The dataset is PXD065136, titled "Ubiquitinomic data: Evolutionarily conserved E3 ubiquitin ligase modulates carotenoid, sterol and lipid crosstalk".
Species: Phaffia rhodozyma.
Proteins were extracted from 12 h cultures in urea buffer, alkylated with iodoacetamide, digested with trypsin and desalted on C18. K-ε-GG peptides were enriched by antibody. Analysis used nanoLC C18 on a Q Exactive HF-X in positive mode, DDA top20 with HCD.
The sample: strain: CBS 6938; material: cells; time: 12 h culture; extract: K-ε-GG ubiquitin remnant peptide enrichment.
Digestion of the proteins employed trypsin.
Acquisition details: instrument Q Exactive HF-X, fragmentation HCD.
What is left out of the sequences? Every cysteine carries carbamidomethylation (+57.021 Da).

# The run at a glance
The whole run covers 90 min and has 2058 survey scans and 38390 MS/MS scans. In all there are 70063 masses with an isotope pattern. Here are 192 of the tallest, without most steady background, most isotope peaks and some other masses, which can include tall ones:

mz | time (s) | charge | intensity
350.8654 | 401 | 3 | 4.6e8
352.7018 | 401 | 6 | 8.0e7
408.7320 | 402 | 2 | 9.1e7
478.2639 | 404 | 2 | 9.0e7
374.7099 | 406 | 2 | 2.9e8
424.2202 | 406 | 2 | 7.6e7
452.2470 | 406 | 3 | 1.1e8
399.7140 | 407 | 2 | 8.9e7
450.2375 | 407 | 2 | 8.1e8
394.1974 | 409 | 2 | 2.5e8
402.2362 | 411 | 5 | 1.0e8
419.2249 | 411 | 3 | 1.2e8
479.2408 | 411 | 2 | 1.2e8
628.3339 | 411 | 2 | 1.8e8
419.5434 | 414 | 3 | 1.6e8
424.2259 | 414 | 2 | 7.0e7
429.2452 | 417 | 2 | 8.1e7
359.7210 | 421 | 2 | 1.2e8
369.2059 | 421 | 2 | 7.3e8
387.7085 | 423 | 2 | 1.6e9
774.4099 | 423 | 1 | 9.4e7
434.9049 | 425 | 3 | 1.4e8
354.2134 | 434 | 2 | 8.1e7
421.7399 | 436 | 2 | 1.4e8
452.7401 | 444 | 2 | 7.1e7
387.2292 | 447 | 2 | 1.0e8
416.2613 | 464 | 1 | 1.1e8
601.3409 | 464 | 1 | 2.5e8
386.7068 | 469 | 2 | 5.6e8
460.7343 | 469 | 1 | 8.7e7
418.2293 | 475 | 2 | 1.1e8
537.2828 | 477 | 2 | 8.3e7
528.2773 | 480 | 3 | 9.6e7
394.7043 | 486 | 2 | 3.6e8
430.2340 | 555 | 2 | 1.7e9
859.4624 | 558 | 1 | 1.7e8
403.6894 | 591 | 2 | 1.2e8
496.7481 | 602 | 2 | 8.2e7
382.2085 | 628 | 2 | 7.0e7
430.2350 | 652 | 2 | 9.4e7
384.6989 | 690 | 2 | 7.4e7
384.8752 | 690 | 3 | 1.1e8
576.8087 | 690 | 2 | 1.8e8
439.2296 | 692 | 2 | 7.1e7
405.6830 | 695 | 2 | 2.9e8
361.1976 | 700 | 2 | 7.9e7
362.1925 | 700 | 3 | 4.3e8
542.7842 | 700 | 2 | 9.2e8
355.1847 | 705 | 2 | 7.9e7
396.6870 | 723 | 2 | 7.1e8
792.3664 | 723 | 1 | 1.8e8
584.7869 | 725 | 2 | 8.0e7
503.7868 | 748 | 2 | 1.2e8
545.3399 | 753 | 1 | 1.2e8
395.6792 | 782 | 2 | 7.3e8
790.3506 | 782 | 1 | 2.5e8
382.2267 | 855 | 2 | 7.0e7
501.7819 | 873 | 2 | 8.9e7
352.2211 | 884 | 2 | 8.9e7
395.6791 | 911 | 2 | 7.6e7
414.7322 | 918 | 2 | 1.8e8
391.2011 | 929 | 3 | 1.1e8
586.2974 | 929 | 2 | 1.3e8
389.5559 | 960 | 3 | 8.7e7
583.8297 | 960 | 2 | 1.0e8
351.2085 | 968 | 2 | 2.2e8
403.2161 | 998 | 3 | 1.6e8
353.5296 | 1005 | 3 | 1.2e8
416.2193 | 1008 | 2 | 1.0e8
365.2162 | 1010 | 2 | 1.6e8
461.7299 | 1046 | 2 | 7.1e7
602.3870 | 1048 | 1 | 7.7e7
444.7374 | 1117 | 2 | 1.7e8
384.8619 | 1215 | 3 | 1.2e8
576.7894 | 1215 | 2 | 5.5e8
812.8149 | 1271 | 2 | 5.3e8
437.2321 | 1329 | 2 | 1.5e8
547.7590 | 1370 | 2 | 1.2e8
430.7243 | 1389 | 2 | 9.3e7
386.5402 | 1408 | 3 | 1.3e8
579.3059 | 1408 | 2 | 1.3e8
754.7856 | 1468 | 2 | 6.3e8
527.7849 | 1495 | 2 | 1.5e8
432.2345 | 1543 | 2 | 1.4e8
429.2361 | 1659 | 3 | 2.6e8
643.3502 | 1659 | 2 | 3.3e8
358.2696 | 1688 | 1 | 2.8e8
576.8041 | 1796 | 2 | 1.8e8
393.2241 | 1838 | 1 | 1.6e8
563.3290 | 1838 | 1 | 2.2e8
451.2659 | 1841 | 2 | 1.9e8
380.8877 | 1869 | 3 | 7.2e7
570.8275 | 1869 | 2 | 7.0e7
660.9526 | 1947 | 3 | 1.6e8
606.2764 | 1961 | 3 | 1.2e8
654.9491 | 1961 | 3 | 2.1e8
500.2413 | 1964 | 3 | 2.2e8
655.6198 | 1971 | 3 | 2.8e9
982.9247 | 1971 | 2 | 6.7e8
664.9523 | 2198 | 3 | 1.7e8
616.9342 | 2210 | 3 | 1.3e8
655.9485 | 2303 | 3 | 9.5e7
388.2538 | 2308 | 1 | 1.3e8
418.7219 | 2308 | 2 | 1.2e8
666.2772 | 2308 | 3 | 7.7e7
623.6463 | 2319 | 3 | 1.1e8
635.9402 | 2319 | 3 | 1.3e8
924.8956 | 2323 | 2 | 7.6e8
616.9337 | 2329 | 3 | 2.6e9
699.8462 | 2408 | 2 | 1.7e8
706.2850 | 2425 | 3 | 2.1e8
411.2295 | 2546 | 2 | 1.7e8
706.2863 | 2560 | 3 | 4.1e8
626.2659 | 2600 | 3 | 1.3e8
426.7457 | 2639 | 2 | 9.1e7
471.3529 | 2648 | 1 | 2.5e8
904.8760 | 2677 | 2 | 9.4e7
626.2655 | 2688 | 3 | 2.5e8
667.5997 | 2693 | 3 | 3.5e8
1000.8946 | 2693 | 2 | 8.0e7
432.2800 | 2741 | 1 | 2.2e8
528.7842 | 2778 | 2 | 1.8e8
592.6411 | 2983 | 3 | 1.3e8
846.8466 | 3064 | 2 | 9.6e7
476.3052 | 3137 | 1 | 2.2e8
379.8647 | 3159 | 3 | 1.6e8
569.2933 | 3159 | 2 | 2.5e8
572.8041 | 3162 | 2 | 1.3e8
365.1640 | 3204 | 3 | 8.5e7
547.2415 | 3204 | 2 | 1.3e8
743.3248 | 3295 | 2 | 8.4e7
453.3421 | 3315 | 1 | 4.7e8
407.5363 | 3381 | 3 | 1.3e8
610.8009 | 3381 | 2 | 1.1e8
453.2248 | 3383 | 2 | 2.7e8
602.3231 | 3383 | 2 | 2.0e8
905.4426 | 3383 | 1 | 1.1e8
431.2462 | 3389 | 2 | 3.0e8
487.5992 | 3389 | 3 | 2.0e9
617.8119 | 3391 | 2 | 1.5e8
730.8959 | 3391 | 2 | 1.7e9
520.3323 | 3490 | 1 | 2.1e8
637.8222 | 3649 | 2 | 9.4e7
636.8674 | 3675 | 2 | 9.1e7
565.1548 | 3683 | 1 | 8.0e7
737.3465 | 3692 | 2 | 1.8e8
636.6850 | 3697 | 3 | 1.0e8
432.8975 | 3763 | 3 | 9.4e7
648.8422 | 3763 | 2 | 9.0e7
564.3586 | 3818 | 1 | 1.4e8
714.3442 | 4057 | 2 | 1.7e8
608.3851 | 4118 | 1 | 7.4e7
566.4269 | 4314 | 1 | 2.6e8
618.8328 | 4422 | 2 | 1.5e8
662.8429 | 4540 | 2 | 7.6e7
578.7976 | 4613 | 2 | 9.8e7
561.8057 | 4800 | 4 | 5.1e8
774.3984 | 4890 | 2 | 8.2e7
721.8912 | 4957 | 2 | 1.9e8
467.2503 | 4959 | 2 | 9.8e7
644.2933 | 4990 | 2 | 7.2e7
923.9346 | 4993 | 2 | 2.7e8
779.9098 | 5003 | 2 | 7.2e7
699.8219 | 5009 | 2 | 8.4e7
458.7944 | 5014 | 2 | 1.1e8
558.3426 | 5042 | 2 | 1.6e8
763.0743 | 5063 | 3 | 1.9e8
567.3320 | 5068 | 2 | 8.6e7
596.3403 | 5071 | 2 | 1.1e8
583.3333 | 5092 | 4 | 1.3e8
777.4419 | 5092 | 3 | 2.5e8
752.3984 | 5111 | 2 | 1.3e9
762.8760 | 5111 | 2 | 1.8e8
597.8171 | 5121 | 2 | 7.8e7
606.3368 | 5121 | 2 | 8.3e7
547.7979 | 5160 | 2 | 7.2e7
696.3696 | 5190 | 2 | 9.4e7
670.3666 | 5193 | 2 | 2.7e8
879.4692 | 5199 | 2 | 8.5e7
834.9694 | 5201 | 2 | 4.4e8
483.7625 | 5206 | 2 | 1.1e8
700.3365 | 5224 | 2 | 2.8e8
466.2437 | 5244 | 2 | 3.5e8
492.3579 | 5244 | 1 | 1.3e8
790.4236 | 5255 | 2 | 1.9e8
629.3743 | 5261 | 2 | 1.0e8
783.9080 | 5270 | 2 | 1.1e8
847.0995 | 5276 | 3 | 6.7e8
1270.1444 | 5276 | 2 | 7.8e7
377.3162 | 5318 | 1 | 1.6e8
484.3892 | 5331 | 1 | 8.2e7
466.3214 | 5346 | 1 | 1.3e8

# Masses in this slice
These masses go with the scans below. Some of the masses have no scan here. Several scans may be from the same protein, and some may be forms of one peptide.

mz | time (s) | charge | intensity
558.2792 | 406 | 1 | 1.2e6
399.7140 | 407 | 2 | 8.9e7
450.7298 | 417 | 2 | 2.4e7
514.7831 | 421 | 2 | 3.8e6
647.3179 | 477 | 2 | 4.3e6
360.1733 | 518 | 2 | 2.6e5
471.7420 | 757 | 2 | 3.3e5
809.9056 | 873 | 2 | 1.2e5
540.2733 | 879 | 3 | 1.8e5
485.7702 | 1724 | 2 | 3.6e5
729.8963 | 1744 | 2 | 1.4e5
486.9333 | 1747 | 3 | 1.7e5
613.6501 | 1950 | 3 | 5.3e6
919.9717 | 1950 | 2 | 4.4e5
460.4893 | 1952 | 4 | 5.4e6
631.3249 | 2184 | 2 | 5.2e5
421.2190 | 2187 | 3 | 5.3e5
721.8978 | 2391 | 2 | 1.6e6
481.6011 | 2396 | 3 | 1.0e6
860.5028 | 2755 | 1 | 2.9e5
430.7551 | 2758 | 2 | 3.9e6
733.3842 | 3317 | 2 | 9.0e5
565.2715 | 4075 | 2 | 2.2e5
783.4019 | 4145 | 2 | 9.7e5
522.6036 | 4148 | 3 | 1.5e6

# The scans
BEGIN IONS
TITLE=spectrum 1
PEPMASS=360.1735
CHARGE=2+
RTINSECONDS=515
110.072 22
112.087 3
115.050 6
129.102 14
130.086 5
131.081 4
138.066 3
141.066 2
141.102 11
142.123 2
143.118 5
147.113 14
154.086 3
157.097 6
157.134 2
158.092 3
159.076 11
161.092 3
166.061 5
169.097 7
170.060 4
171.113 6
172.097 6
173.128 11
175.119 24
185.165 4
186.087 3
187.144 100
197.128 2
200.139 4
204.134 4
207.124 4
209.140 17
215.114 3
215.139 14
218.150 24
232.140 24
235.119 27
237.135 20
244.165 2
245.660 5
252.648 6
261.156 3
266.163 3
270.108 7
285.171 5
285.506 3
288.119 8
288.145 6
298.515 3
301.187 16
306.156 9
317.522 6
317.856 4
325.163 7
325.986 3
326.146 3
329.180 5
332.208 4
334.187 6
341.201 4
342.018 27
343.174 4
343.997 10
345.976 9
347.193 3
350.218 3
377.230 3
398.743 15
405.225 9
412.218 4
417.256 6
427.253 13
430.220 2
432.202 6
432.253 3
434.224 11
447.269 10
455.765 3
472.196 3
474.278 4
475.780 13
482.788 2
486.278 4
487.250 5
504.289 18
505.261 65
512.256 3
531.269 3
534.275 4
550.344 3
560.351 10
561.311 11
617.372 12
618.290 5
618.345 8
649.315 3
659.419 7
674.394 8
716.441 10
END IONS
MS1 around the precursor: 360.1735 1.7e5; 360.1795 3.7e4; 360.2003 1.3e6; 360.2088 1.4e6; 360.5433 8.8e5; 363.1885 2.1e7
Labelled peaks: y1 (147.113), y1-H2O (129.102), b2 (159.076), b3 (288.119), b3-H2O (270.108), y1-NH3 (130.086), y6 (618.290), a2 (131.081), b2-H2O (141.066), y2 (244.165)
Candidates:
  TGEGMPK (toss-up)

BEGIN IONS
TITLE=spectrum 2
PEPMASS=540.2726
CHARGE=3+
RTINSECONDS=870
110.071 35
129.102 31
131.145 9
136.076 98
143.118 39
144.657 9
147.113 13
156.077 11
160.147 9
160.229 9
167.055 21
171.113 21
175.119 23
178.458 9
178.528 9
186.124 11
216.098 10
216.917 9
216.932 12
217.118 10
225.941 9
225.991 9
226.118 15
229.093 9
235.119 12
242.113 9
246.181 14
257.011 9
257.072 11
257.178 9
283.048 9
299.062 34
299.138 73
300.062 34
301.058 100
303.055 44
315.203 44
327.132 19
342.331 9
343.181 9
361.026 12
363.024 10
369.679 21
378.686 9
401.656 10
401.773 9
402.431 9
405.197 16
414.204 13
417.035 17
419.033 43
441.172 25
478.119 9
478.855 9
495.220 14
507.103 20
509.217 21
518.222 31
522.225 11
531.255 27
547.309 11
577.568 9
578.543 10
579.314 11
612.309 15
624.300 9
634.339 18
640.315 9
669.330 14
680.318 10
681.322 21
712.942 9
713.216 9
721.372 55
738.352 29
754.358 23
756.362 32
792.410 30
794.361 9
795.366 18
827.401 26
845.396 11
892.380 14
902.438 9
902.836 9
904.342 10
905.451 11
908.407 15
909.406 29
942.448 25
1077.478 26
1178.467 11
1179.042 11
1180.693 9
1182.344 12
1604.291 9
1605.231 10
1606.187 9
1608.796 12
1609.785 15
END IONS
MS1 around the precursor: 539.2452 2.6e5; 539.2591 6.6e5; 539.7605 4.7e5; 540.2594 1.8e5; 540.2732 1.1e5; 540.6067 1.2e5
Labelled peaks: y7 (721.372), b8 (756.362), y1-H2O (129.102), y8 (792.410), b8-H2O (738.352), b9 (827.401), b8-H2O++ (369.679), y6 (634.339), b9-H2O++ (405.197), b6 (612.309), b7 (669.330), y2 (246.181), b9++ (414.204), y1 (147.113), y5 (547.309), b8++ (378.686)
Candidates:
  TARPADGSAASSTAEVK (near certain)

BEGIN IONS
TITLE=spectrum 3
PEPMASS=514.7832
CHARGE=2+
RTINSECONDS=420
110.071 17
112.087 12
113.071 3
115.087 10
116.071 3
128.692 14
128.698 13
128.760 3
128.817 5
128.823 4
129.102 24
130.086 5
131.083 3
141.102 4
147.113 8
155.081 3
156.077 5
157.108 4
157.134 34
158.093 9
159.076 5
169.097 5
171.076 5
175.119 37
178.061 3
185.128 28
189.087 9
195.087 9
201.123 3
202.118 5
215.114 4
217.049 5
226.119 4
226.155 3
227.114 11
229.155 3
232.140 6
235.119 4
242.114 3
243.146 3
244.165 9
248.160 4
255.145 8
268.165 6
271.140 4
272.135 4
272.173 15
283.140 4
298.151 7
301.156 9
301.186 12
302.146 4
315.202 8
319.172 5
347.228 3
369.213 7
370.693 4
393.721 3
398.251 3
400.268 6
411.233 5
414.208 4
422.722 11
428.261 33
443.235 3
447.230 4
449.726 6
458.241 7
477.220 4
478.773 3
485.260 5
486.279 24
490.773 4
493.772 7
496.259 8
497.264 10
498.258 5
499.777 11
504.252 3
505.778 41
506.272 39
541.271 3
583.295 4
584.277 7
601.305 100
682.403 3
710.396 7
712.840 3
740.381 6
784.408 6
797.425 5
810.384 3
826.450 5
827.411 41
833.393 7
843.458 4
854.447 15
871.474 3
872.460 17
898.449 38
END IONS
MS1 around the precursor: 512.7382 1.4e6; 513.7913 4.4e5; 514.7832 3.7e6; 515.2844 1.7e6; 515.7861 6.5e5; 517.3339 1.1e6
Labelled peaks: y6 (601.305), y8-NH3 (827.411), prec-H2O++ (505.778), prec-NH3++ (506.272), y9-NH3 (898.449), y1 (175.119), a2 (157.134), b4 (428.261), b2 (185.128), b9 (854.447), immonium R-NH3 (112.087), y8++ (422.722), y1-NH3 (158.093), a3 (244.165), y6++ (301.156), b7 (710.396), y9++ (458.241), y6-NH3 (584.277), y7-NH3 (740.381), y9-NH3++ (449.726), y2 (232.140), a4 (400.268), a9 (826.450), b4-NH3 (411.233), internal AS (159.076), b8 (797.425), y3 (319.172), y8-NH3++ (414.208), y2-NH3 (215.114), y1-H2O (157.108), y7-NH3++ (370.693), y3-NH3 (302.146), internal PGQ (283.140), y6-H2O (583.295), y4 (447.230), y5 (504.252), internal PG (155.081), a7 (682.403), internal AS-CO (131.083)
Candidates:
  IASRPGQSGR (near certain)

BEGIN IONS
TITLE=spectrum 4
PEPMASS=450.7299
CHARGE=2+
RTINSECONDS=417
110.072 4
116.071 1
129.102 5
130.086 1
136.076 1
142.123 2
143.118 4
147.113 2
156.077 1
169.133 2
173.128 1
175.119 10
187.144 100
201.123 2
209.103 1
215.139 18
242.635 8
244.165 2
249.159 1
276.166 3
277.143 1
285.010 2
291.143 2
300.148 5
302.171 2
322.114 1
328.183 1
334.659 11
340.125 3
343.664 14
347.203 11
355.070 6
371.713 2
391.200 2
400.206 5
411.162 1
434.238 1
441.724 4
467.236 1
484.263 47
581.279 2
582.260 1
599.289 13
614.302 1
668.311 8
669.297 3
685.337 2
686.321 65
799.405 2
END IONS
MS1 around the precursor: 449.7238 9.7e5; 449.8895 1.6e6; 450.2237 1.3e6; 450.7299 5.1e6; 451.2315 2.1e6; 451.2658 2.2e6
Labelled peaks: a2 (187.144), y6 (686.321), y4 (484.263), b2 (215.139), y6++ (343.664), y5 (599.289), y6-H2O++ (334.659), y3 (347.203), y1 (175.119), y4++ (242.635), y6-H2O (668.311), y5++ (300.148), y7++ (400.206), immonium H (110.072), prec-H2O++ (441.724), y6-NH3 (669.297), y2 (276.166), internal SN(deam)H (340.125), y5-H2O++ (291.143), y7-H2O++ (391.200), internal LS (201.123), b3 (302.171), y7 (799.405), y5-H2O (581.279), internal SN(deam)H-H2O (322.114), y4-NH3 (467.236), internal HA (209.103), y5-NH3 (582.260), internal SN(deam)HA (411.162), internal LS-CO (173.128)
Candidates:
  TLSN(deam)HATR (near certain)

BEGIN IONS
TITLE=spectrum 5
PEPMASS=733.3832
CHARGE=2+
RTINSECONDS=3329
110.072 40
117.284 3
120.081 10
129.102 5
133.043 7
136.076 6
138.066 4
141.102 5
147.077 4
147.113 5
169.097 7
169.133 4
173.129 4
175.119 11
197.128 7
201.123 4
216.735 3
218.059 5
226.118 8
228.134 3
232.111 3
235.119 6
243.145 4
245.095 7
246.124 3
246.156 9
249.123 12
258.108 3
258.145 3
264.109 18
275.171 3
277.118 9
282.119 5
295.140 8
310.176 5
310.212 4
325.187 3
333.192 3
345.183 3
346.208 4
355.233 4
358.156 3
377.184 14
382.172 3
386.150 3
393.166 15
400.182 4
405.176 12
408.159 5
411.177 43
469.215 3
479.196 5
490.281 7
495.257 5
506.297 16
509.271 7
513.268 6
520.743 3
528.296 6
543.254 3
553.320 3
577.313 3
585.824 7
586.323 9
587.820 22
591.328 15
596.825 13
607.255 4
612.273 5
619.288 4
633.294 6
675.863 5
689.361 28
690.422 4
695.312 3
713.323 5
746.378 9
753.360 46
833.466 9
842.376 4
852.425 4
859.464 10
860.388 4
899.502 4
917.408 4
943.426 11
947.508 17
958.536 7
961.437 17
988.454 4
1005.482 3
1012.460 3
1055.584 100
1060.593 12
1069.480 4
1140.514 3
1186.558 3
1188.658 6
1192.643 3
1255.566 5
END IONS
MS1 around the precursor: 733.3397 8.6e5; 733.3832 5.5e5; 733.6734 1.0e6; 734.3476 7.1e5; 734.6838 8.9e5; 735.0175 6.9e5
Labelled peaks: y9 (1055.584), b3 (411.177), immonium H (110.072), y10-H2O++ (587.820), b3-H2O (393.166), y10++ (596.825), y1 (175.119), y7 (859.464), b7 (833.466), y6 (746.378), y8 (958.536), y5 (633.294), y9++ (528.296), internal PVL (310.212), a2 (246.124), y10 (1192.643)
Candidates:
  SWHPVLISNQER (near certain)

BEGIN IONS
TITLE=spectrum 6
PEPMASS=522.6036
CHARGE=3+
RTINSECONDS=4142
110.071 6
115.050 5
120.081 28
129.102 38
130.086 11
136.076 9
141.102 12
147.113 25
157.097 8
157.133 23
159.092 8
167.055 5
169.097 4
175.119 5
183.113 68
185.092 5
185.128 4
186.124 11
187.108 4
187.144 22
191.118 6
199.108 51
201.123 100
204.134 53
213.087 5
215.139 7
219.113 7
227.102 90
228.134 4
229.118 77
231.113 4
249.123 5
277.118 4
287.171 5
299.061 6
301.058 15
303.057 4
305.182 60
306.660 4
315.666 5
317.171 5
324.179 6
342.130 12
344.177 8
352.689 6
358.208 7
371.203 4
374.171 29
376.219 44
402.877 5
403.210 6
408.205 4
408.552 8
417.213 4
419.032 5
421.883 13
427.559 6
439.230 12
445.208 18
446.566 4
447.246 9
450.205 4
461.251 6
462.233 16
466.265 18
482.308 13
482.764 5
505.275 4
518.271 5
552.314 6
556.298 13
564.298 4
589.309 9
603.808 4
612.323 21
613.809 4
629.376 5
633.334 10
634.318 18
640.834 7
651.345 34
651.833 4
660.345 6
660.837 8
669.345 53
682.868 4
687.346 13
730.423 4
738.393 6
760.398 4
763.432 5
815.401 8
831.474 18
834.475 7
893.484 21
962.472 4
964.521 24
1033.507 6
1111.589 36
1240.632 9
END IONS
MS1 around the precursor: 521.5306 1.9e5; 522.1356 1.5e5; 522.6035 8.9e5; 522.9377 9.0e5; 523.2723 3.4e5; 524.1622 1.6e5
Labelled peaks: a2 (201.123), internal PE (227.102), b2 (229.118), y3 (305.182), y11++ (669.345), y2 (204.134), internal PE-CO (199.108), y4 (376.219), y1-H2O (129.102), y9 (1111.589), y6 (651.345), internal PEF (374.171), immonium F (120.081), y1 (147.113), y8 (964.521), y7 (893.484), internal PEFA (445.208), y6-NH3 (634.318), y9++ (556.298), internal PEFAK(gg) (687.346), internal DPE (342.130), y2-H2O (186.124), y1-NH3 (130.086), y6-H2O (633.334), y7++ (447.246), internal FAK(gg)Q (589.309), y10 (1240.632), internal PEFAK(gg)Q (815.401), y11-NH3++ (660.837), y4-H2O (358.208), internal FA (219.113), y11-H2O++ (660.345), internal FAK(gg) (461.251), internal FA-CO (191.118), internal DP (213.087), y8++ (482.764), y6-H2O++ (317.171), internal K(gg)QF (518.271), y3-H2O (287.171), internal DP-CO (185.092), internal EF-CO (249.123), y5-H2O (505.275), y2-NH3 (187.108), internal K(gg)Q (371.203), y11+++ (446.566), internal EF (277.118)
Candidates:
  LDPEFAK(gg)QFATGK (near certain)

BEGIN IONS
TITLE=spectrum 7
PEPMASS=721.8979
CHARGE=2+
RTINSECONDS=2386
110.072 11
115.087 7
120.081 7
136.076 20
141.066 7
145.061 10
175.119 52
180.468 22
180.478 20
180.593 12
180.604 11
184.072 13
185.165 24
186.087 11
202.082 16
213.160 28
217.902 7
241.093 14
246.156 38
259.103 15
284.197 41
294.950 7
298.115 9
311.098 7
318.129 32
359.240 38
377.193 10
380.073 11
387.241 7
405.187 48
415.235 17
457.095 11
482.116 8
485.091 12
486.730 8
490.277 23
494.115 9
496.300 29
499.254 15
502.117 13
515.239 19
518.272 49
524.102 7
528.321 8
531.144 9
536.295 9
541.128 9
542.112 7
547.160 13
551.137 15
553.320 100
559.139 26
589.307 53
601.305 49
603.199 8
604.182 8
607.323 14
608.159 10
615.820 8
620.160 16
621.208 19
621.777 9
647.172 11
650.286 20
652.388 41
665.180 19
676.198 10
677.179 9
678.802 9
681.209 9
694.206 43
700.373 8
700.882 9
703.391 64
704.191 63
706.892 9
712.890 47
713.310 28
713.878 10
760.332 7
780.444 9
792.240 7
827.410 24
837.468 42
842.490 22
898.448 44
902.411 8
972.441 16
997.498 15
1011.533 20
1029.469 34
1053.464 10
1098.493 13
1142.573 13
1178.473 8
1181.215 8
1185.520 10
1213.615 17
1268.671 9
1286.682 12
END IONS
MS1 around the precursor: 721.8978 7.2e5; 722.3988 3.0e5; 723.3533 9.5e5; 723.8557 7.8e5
Relative to scan 3, this peptide measures about 414.23 Da heavier. Shared peaks include that scan's y1 and y6. Moved by the same mass: scan 3's b4 to 842.490 (b8 here), b9 to 1268.671 (b13 here).
Labelled peaks: y1 (175.119), y6 (601.305), prec-H2O++ (712.890), y9-NH3 (898.448), b3 (284.197), b2 (213.160), y8-NH3 (827.410), a2 (185.165), b10-NH3++ (490.277), b8 (842.490), y10-NH3 (1011.533), b4 (415.235), y12-NH3 (1213.615), y11-NH3 (1142.573), b13 (1268.671), b5 (528.321), y12++ (615.820), a4 (387.241)
Candidates:
  VLAMIASRPGQSGR (very likely)

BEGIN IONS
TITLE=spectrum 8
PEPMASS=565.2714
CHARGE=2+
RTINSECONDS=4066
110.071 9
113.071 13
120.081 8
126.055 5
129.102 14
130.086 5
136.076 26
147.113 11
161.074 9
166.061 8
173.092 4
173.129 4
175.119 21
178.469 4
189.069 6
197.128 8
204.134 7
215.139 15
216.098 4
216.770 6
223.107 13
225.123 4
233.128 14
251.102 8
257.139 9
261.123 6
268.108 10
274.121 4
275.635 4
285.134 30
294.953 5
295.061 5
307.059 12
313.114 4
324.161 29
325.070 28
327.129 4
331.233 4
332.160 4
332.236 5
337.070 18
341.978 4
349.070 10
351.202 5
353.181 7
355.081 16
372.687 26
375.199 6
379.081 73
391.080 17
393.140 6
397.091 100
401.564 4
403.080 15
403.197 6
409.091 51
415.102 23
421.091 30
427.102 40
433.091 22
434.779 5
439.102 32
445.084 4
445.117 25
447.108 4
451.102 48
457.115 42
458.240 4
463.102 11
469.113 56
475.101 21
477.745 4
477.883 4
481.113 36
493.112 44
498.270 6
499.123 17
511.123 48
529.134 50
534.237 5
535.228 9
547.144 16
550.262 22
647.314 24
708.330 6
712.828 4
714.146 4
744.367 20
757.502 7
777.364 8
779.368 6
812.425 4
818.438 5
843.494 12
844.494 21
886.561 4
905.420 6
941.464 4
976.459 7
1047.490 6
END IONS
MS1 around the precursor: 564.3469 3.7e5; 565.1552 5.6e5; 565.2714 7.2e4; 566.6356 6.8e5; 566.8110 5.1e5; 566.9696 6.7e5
Labelled peaks: y1-H2O (129.102), y1 (147.113), a2 (161.074), immonium F (120.081), y2 (204.134), y4 (498.270), b2 (189.069), y3 (351.202), y1-NH3 (130.086), y7 (812.425), y8 (941.464)
Candidates:
  GMESQVFFGK (very likely)

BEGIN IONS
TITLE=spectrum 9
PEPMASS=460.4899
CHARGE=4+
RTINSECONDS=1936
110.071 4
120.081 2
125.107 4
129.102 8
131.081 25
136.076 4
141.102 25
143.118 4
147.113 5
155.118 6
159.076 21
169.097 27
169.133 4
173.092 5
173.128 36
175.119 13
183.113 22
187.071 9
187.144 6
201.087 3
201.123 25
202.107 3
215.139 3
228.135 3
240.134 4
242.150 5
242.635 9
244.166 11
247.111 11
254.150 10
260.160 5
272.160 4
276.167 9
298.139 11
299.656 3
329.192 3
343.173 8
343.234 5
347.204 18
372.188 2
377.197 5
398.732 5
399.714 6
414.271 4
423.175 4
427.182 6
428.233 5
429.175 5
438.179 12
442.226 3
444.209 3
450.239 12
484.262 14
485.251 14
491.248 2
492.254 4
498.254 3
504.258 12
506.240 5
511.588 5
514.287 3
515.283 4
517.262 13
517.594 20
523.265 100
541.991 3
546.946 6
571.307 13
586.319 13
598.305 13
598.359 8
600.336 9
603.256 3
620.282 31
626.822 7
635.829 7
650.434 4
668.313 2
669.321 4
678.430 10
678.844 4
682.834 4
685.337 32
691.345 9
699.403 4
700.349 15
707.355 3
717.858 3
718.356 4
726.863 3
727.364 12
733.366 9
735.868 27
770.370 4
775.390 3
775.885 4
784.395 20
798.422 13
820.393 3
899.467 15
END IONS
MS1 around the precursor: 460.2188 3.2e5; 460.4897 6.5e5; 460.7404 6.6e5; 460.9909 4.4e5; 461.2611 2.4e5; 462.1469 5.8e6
Against scan 4, the neutral mass is about 938.49 Da heavier. Recurring here: that scan's y1, y2, y3, y4 and y4++.
Labelled peaks: y13+++ (523.265), a2 (173.128), y6 (685.337), internal AP (169.097), y12++ (735.868), b2 (201.123), internal SA-CO (131.081), internal AP-CO (141.102), b2-H2O (183.113), internal SA (159.076), y13++ (784.395), y3 (347.204), y11++ (700.349), y8 (899.467), y4 (484.262), y9++ (571.307), y5 (598.305), y7 (798.422), y1 (175.119), y8++ (450.239), a3 (244.166), internal PAE (298.139), b3-H2O (254.150), y4++ (242.635), y2 (276.167), y11-H2O++ (691.345), y6++ (343.173), y10-H2O++ (626.822), y10++ (635.829), internal TL-CO (187.144), y7++ (399.714), y14+++ (546.946), internal PAEE (427.182), internal AT (173.092), immonium H (110.071), internal PAEEK(gg) (669.321), internal PAEEK(gg)T (770.370), internal APA (240.134), b3 (272.160), y13-NH3++ (775.885), y3-H2O (329.192), b13+++ (498.254), y13-H2O++ (775.390), y5++ (299.656), internal AE (201.087), y12-H2O++ (726.863), internal TL (215.139), internal EK(gg) (372.188), y6-NH3 (668.313)
Candidates:
  LSAPAEEK(gg)TLSNHATR (near certain)
Likely co-fragmented peptide: KSEVAAPVADAPVK (3+, m/z 461.26): y1 (147.113), y3 (343.234), y4 (414.271), b5 (515.283), b6 (586.319), y6 (600.336), y7 (699.403)

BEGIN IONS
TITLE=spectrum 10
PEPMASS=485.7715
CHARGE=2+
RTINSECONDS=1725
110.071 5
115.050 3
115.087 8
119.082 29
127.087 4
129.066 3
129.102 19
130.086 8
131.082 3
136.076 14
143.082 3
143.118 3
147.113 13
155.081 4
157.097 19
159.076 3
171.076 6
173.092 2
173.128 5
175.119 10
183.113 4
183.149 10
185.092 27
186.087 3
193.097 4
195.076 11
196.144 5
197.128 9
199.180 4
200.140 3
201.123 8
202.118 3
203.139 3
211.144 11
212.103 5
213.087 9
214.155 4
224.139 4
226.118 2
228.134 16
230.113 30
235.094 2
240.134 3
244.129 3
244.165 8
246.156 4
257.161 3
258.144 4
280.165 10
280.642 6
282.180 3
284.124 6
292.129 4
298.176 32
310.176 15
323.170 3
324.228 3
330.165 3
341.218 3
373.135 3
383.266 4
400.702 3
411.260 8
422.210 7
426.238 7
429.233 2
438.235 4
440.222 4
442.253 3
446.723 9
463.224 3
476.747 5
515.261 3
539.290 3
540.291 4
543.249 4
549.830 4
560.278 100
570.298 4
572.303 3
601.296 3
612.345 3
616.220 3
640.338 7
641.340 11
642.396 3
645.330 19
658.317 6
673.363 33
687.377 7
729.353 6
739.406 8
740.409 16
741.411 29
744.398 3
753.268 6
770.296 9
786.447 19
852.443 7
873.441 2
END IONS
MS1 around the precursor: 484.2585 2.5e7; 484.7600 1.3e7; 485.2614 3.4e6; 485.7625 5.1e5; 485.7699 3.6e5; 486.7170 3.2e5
Labelled peaks: y5 (560.278), y6 (673.363), b3 (298.176), b2 (185.092), a2 (157.097), y7 (786.447), b3-H2O (280.165), y1 (175.119), b4 (411.260), y5++ (280.642), y5-NH3 (543.249), a4 (383.266), internal PIL (324.228), y4 (463.224), y8++ (442.253)
Candidates:
  SPILPNSSR (very likely)

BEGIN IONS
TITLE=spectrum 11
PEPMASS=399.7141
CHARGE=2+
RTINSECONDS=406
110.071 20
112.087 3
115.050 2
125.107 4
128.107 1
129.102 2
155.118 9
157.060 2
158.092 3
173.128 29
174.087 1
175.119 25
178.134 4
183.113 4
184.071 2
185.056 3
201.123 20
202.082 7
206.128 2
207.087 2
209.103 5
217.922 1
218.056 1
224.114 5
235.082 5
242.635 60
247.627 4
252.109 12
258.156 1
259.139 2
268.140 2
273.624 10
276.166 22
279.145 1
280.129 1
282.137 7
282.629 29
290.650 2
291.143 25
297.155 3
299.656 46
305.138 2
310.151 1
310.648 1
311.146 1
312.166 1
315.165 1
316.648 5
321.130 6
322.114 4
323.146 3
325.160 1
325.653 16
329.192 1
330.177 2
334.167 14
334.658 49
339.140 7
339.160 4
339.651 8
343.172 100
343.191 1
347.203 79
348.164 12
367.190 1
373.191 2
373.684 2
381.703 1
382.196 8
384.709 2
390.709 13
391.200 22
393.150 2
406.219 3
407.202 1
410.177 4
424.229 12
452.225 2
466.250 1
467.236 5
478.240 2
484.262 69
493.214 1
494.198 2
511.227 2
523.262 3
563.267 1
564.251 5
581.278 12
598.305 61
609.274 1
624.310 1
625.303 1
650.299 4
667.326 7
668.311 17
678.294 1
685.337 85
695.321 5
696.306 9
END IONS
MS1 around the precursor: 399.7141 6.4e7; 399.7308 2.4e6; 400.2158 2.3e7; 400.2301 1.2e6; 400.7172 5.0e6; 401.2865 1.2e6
Relative to scan 4, this peptide measures about 102.03 Da lighter. Shared peaks include that scan's y1, y2, y3, y4 and y4++.
Labelled peaks: y6++ (343.172), y6 (685.337), y3 (347.203), y4 (484.262), y5 (598.305), y4++ (242.635), y6-NH3++ (334.658), y5++ (299.656), a2 (173.128), y5-NH3++ (291.143), y1 (175.119), y2 (276.166), prec-NH3++ (391.200), b2 (201.123), immonium H (110.071), y6-NH3 (668.311), y6-H2O++ (334.167), prec-H2O++ (390.709), internal NH (252.109), a4 (424.229), y5-NH3 (581.278), internal SN (202.082), y6-H2O (667.326), internal SNH (339.140), internal SNH-H2O (321.130), internal NH-CO (224.114), internal HA (209.103), y4-NH3 (467.236), internal SNHA (410.177), b2-H2O (183.113), y1-NH3 (158.092), immonium R-NH3 (112.087), b3-H2O (297.155), b5 (523.262), internal NHA (323.146), b4 (452.225), y3-NH3 (330.177), internal SN-H2O (184.071), y5-H2O++ (290.650), y2-NH3 (259.139), b3 (315.165), y4-H2O (466.250), b6 (624.310), y3-H2O (329.192), internal SN-CO (174.087), y2-H2O (258.156), internal HAT (310.151)
Candidates:
  LSNHATR (near certain)

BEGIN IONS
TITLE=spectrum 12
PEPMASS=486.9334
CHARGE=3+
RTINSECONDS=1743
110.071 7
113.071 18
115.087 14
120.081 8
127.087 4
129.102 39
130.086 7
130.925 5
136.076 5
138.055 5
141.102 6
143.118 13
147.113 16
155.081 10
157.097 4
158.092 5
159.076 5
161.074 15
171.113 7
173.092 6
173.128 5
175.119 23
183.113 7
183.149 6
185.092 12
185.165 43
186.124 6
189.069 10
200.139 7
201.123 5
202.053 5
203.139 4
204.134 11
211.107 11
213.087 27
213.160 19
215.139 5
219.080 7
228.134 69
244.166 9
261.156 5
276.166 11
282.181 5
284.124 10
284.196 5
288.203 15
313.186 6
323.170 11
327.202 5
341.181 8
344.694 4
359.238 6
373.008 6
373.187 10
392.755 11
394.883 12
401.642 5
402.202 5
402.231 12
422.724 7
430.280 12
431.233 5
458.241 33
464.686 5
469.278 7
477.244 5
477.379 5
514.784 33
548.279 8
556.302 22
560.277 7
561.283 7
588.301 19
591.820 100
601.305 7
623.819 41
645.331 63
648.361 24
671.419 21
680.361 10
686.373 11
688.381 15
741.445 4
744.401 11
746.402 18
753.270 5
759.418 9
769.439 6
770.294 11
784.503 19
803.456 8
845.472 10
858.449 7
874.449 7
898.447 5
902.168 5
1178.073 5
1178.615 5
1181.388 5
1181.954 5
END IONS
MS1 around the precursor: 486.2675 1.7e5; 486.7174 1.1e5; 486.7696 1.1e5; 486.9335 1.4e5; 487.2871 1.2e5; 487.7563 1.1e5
Compared with scan 7, the neutral mass is about 16.00 Da heavier. Recurring here: that scan's b2, b3, y1 and y6. Moved by the same mass, divided by the ion's charge: scan 7's b4 to 431.233, y12++ to 623.819.
Labelled peaks: y12-CH4SO++ (591.820), a2 (185.165), y12++ (623.819), y10++ (514.784), y9++ (458.241), y13-CH4SO++ (648.361), y1 (175.119), y11-CH4SO++ (556.302), b2 (213.160), y11++ (588.301), y13++ (680.361), y6 (601.305), y8++ (422.724), b3 (284.196), b4 (431.233), y1-NH3 (158.092), y9-NH3 (898.447)
Candidates:
  VLAM(ox)IASRPGQSGR (near certain)

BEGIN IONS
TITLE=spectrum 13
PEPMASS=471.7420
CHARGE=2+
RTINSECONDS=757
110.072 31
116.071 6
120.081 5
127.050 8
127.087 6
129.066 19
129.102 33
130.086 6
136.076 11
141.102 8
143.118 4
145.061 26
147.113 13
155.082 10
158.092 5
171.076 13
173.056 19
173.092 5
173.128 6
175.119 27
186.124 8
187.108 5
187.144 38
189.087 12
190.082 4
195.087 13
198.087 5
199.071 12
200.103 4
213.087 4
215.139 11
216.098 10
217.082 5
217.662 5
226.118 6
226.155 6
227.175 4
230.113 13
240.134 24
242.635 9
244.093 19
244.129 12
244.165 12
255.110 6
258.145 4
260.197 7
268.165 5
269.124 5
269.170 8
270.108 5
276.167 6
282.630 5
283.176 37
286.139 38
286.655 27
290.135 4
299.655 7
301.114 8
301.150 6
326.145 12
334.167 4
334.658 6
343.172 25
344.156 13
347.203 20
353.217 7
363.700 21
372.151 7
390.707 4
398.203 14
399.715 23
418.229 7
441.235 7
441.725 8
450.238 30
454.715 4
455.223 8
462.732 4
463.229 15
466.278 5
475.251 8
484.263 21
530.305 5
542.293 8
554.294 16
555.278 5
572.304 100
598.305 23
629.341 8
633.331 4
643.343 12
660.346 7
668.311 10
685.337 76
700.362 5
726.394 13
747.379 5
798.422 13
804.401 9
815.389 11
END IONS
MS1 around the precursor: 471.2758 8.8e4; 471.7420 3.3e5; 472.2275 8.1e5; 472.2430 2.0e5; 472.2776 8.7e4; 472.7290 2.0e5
Relative to scan 4, this peptide measures about 42.02 Da heavier. Shared peaks include that scan's y1, y2, y3, y4 and y4++.
Labelled peaks: y6 (685.337), immonium H (110.072), y1 (175.119), b1 (145.061), y6++ (343.172), b2-H2O (240.134), y5 (598.305), y7++ (399.715), y4 (484.263), y3 (347.203), prec-NH3++ (463.229), y7 (798.422), y6-NH3 (668.311), y4++ (242.635), y5++ (299.655), y2 (276.167), y6-NH3++ (334.658), y1-NH3 (158.092), prec-H2O++ (462.732), y7-H2O++ (390.707), b2 (258.145)
Candidates:
  (carb)-TLSNHATR (very likely)

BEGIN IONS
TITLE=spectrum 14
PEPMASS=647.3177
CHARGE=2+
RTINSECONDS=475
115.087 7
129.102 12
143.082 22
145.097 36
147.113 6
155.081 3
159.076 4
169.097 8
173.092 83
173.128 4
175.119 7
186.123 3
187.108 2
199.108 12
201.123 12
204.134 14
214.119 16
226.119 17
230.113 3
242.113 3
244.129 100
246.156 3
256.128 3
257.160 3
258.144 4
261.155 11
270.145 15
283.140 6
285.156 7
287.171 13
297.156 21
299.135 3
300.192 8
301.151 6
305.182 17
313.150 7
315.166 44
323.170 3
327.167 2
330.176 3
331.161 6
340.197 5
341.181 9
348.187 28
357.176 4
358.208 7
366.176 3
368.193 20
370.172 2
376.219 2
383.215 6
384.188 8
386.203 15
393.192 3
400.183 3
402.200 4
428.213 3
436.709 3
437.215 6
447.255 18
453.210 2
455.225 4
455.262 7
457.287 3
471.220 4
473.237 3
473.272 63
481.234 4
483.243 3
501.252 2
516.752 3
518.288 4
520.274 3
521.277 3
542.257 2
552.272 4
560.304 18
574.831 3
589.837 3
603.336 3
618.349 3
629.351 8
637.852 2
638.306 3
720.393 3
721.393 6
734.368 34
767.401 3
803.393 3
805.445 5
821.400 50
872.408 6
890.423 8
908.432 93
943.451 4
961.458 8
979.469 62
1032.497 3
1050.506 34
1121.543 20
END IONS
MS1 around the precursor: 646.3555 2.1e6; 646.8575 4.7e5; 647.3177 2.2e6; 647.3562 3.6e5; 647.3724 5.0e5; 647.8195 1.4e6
Labelled peaks: b3 (244.129), y10 (908.432), b2 (173.092), y5 (473.272), y11 (979.469), y9 (821.400), b4 (315.166), a2 (145.097), y12 (1050.506), y8 (734.368), internal AA (143.082), b4-H2O (297.156), b5-H2O (368.193), y13 (1121.543), y6 (560.304), y3 (305.182), b3-H2O (226.119), internal AAA (214.119), internal PAT (270.145), b5 (386.203), y2 (204.134), y3-H2O (287.171), y1-H2O (129.102), y11-H2O (961.458), internal PA (169.097), y10-H2O (890.423), internal AAAA (285.156), internal AA-CO (115.087), y4-H2O (358.208), y5-H2O (455.262), internal AAAS (301.151), y1 (147.113), b6-H2O (455.225), y13-H2O++ (552.272), internal SPAT (357.176), y9-H2O++ (402.200), y11-H2O++ (481.234), internal AS (159.076), y12-H2O (1032.497), y9-H2O (803.393), b6 (473.237), internal SPA (256.128), b2-H2O (155.081), internal AAS (230.113), prec-H2O++ (638.306), y2-H2O (186.123), y12-H2O++ (516.752), internal PATG (327.167), y2-NH3 (187.108), y4 (376.219), b7-H2O (542.257)
Candidates:
  TAAAASSSSSPATGK (near certain)

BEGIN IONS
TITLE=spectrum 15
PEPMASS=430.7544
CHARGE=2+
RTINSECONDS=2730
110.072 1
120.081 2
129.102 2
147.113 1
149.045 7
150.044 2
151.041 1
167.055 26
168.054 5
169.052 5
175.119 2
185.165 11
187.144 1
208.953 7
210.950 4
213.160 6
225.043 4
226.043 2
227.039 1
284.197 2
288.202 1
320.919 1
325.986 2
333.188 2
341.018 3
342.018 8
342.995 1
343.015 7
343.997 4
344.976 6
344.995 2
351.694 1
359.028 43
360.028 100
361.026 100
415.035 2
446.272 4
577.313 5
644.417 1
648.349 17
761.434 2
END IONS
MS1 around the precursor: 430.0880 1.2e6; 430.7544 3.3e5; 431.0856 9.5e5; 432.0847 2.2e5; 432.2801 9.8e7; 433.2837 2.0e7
Compared with scan 7, this peptide measures about 582.29 Da lighter. Shared peaks include that scan's b2, b3 and y1.
Labelled peaks: y6 (648.349), a2 (185.165), b2 (213.160), y5 (577.313), y4 (446.272), y1 (175.119), y7 (761.434), y3 (333.188), b3 (284.197)
Candidates:
  VLAMIASR (very likely)

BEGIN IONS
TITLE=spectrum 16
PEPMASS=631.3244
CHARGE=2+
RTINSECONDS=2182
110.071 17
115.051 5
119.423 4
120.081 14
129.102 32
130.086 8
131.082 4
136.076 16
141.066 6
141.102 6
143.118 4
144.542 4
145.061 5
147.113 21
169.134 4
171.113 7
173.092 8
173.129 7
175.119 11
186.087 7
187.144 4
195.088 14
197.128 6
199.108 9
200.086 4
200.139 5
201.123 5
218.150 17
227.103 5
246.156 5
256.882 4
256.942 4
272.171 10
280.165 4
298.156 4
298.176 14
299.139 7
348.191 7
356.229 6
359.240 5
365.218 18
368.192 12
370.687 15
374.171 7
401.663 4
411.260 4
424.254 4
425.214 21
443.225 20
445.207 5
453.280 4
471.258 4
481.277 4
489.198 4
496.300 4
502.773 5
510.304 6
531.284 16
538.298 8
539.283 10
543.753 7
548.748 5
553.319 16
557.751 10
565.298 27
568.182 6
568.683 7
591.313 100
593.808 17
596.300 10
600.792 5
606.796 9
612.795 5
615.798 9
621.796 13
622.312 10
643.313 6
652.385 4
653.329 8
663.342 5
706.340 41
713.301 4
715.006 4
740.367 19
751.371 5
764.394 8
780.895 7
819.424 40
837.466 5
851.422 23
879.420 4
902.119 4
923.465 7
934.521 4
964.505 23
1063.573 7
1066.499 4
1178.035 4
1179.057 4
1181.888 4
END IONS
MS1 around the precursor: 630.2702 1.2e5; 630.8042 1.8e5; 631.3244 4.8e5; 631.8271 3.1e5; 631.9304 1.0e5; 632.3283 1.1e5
Labelled peaks: y5 (591.313), y6 (706.340), y7 (819.424), y1-H2O (129.102), y1 (147.113), b3-H2O (425.214), b3 (443.225), y3 (365.218), y2 (218.150), y8++ (531.284), immonium F (120.081), prec-H2O++ (622.312), b4-NH3 (539.283), b4-H2O (538.298), y1-NH3 (130.086), b5-H2O (653.329), a2 (173.092), y3-NH3 (348.191), internal PEF (374.171), internal PEFA (445.207), y2-H2O (200.139), y2-NH3 (201.123), internal K(gg)LD (471.258), b7-H2O (879.420), internal DPEF (489.198)
Candidates:
  EAK(gg)LDPEFAK (near certain)

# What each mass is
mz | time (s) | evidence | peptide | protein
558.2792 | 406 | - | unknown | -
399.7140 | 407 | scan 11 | LSNHATR | 40S ribosomal protein S8 (A0A0F7SIM7)
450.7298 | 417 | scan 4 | TLSN(deam)HATR | 40S ribosomal protein S8 (A0A0F7SIM7)
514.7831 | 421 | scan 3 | IASRPGQSGR | 40S ribosomal protein S8 (A0A0F7SIM7)
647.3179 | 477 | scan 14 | TAAAASSSSSPATGK | Cell cycle-regulated histone H1-binding protein (A0A0F7SRD7)
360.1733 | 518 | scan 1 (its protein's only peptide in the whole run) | TGEGMPK (only a guess) | Lysophospholipase (A0A0F7SER5), if the peptide is right (rests on one peptide)
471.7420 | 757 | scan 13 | (carb)-TLSNHATR | 40S ribosomal protein S8 (A0A0F7SIM7)
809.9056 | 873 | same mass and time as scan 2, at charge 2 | TARPADGSAASSTAEVK | Uncharacterized conserved protein (A0A0F7SEH2)
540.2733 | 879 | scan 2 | TARPADGSAASSTAEVK | Uncharacterized conserved protein (A0A0F7SEH2)
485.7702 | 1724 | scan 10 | SPILPNSSR | Cell cycle-regulated histone H1-binding protein (A0A0F7SRD7)
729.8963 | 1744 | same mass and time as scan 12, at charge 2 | VLAM(ox)IASRPGQSGR | 40S ribosomal protein S8 (A0A0F7SIM7)
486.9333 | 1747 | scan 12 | VLAM(ox)IASRPGQSGR | 40S ribosomal protein S8 (A0A0F7SIM7)
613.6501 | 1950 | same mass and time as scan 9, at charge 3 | LSAPAEEK(gg)TLSNHATR | 40S ribosomal protein S8 (A0A0F7SIM7)
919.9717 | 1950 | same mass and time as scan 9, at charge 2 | LSAPAEEK(gg)TLSNHATR | 40S ribosomal protein S8 (A0A0F7SIM7)
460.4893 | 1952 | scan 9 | LSAPAEEK(gg)TLSNHATR | 40S ribosomal protein S8 (A0A0F7SIM7)
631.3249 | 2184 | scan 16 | EAK(gg)LDPEFAK | 40S ribosomal protein S8 (A0A0F7SIM7)
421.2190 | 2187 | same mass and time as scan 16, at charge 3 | EAK(gg)LDPEFAK | 40S ribosomal protein S8 (A0A0F7SIM7)
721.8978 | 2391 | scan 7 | VLAMIASRPGQSGR | 40S ribosomal protein S8 (A0A0F7SIM7)
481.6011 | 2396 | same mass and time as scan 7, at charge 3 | VLAMIASRPGQSGR | 40S ribosomal protein S8 (A0A0F7SIM7)
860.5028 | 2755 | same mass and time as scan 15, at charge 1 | VLAMIASR | 40S ribosomal protein S8 (A0A0F7SIM7)
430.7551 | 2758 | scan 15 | VLAMIASR | 40S ribosomal protein S8 (A0A0F7SIM7)
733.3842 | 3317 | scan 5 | SWHPVLISNQER | Uncharacterized conserved protein (A0A0F7SEH2)
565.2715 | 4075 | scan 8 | GMESQVFFGK | Uncharacterized conserved protein (A0A0F7SEH2)
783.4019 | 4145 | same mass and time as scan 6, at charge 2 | LDPEFAK(gg)QFATGK | 40S ribosomal protein S8 (A0A0F7SIM7)
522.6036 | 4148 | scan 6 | LDPEFAK(gg)QFATGK | 40S ribosomal protein S8 (A0A0F7SIM7)

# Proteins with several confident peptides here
- Scans 2, 5 and 8: 3 peptides of Uncharacterized conserved protein (A0A0F7SEH2, Phaffia rhodozyma). These scans cover residues 11-22, 380-396 and 458-467 of its 491 residues.
- Scans 3, 4, 6, 7, 9, 11, 12, 13, 15 and 16: 8 peptides of 40S ribosomal protein S8 (A0A0F7SIM7, Phaffia rhodozyma). These scans cover residues 128-143 and 151-180 of its 209 residues.
- Scans 10 and 14: 2 peptides of Cell cycle-regulated histone H1-binding protein (A0A0F7SRD7, Phaffia rhodozyma). These scans cover residues 233-241 and 407-421 of its 437 residues.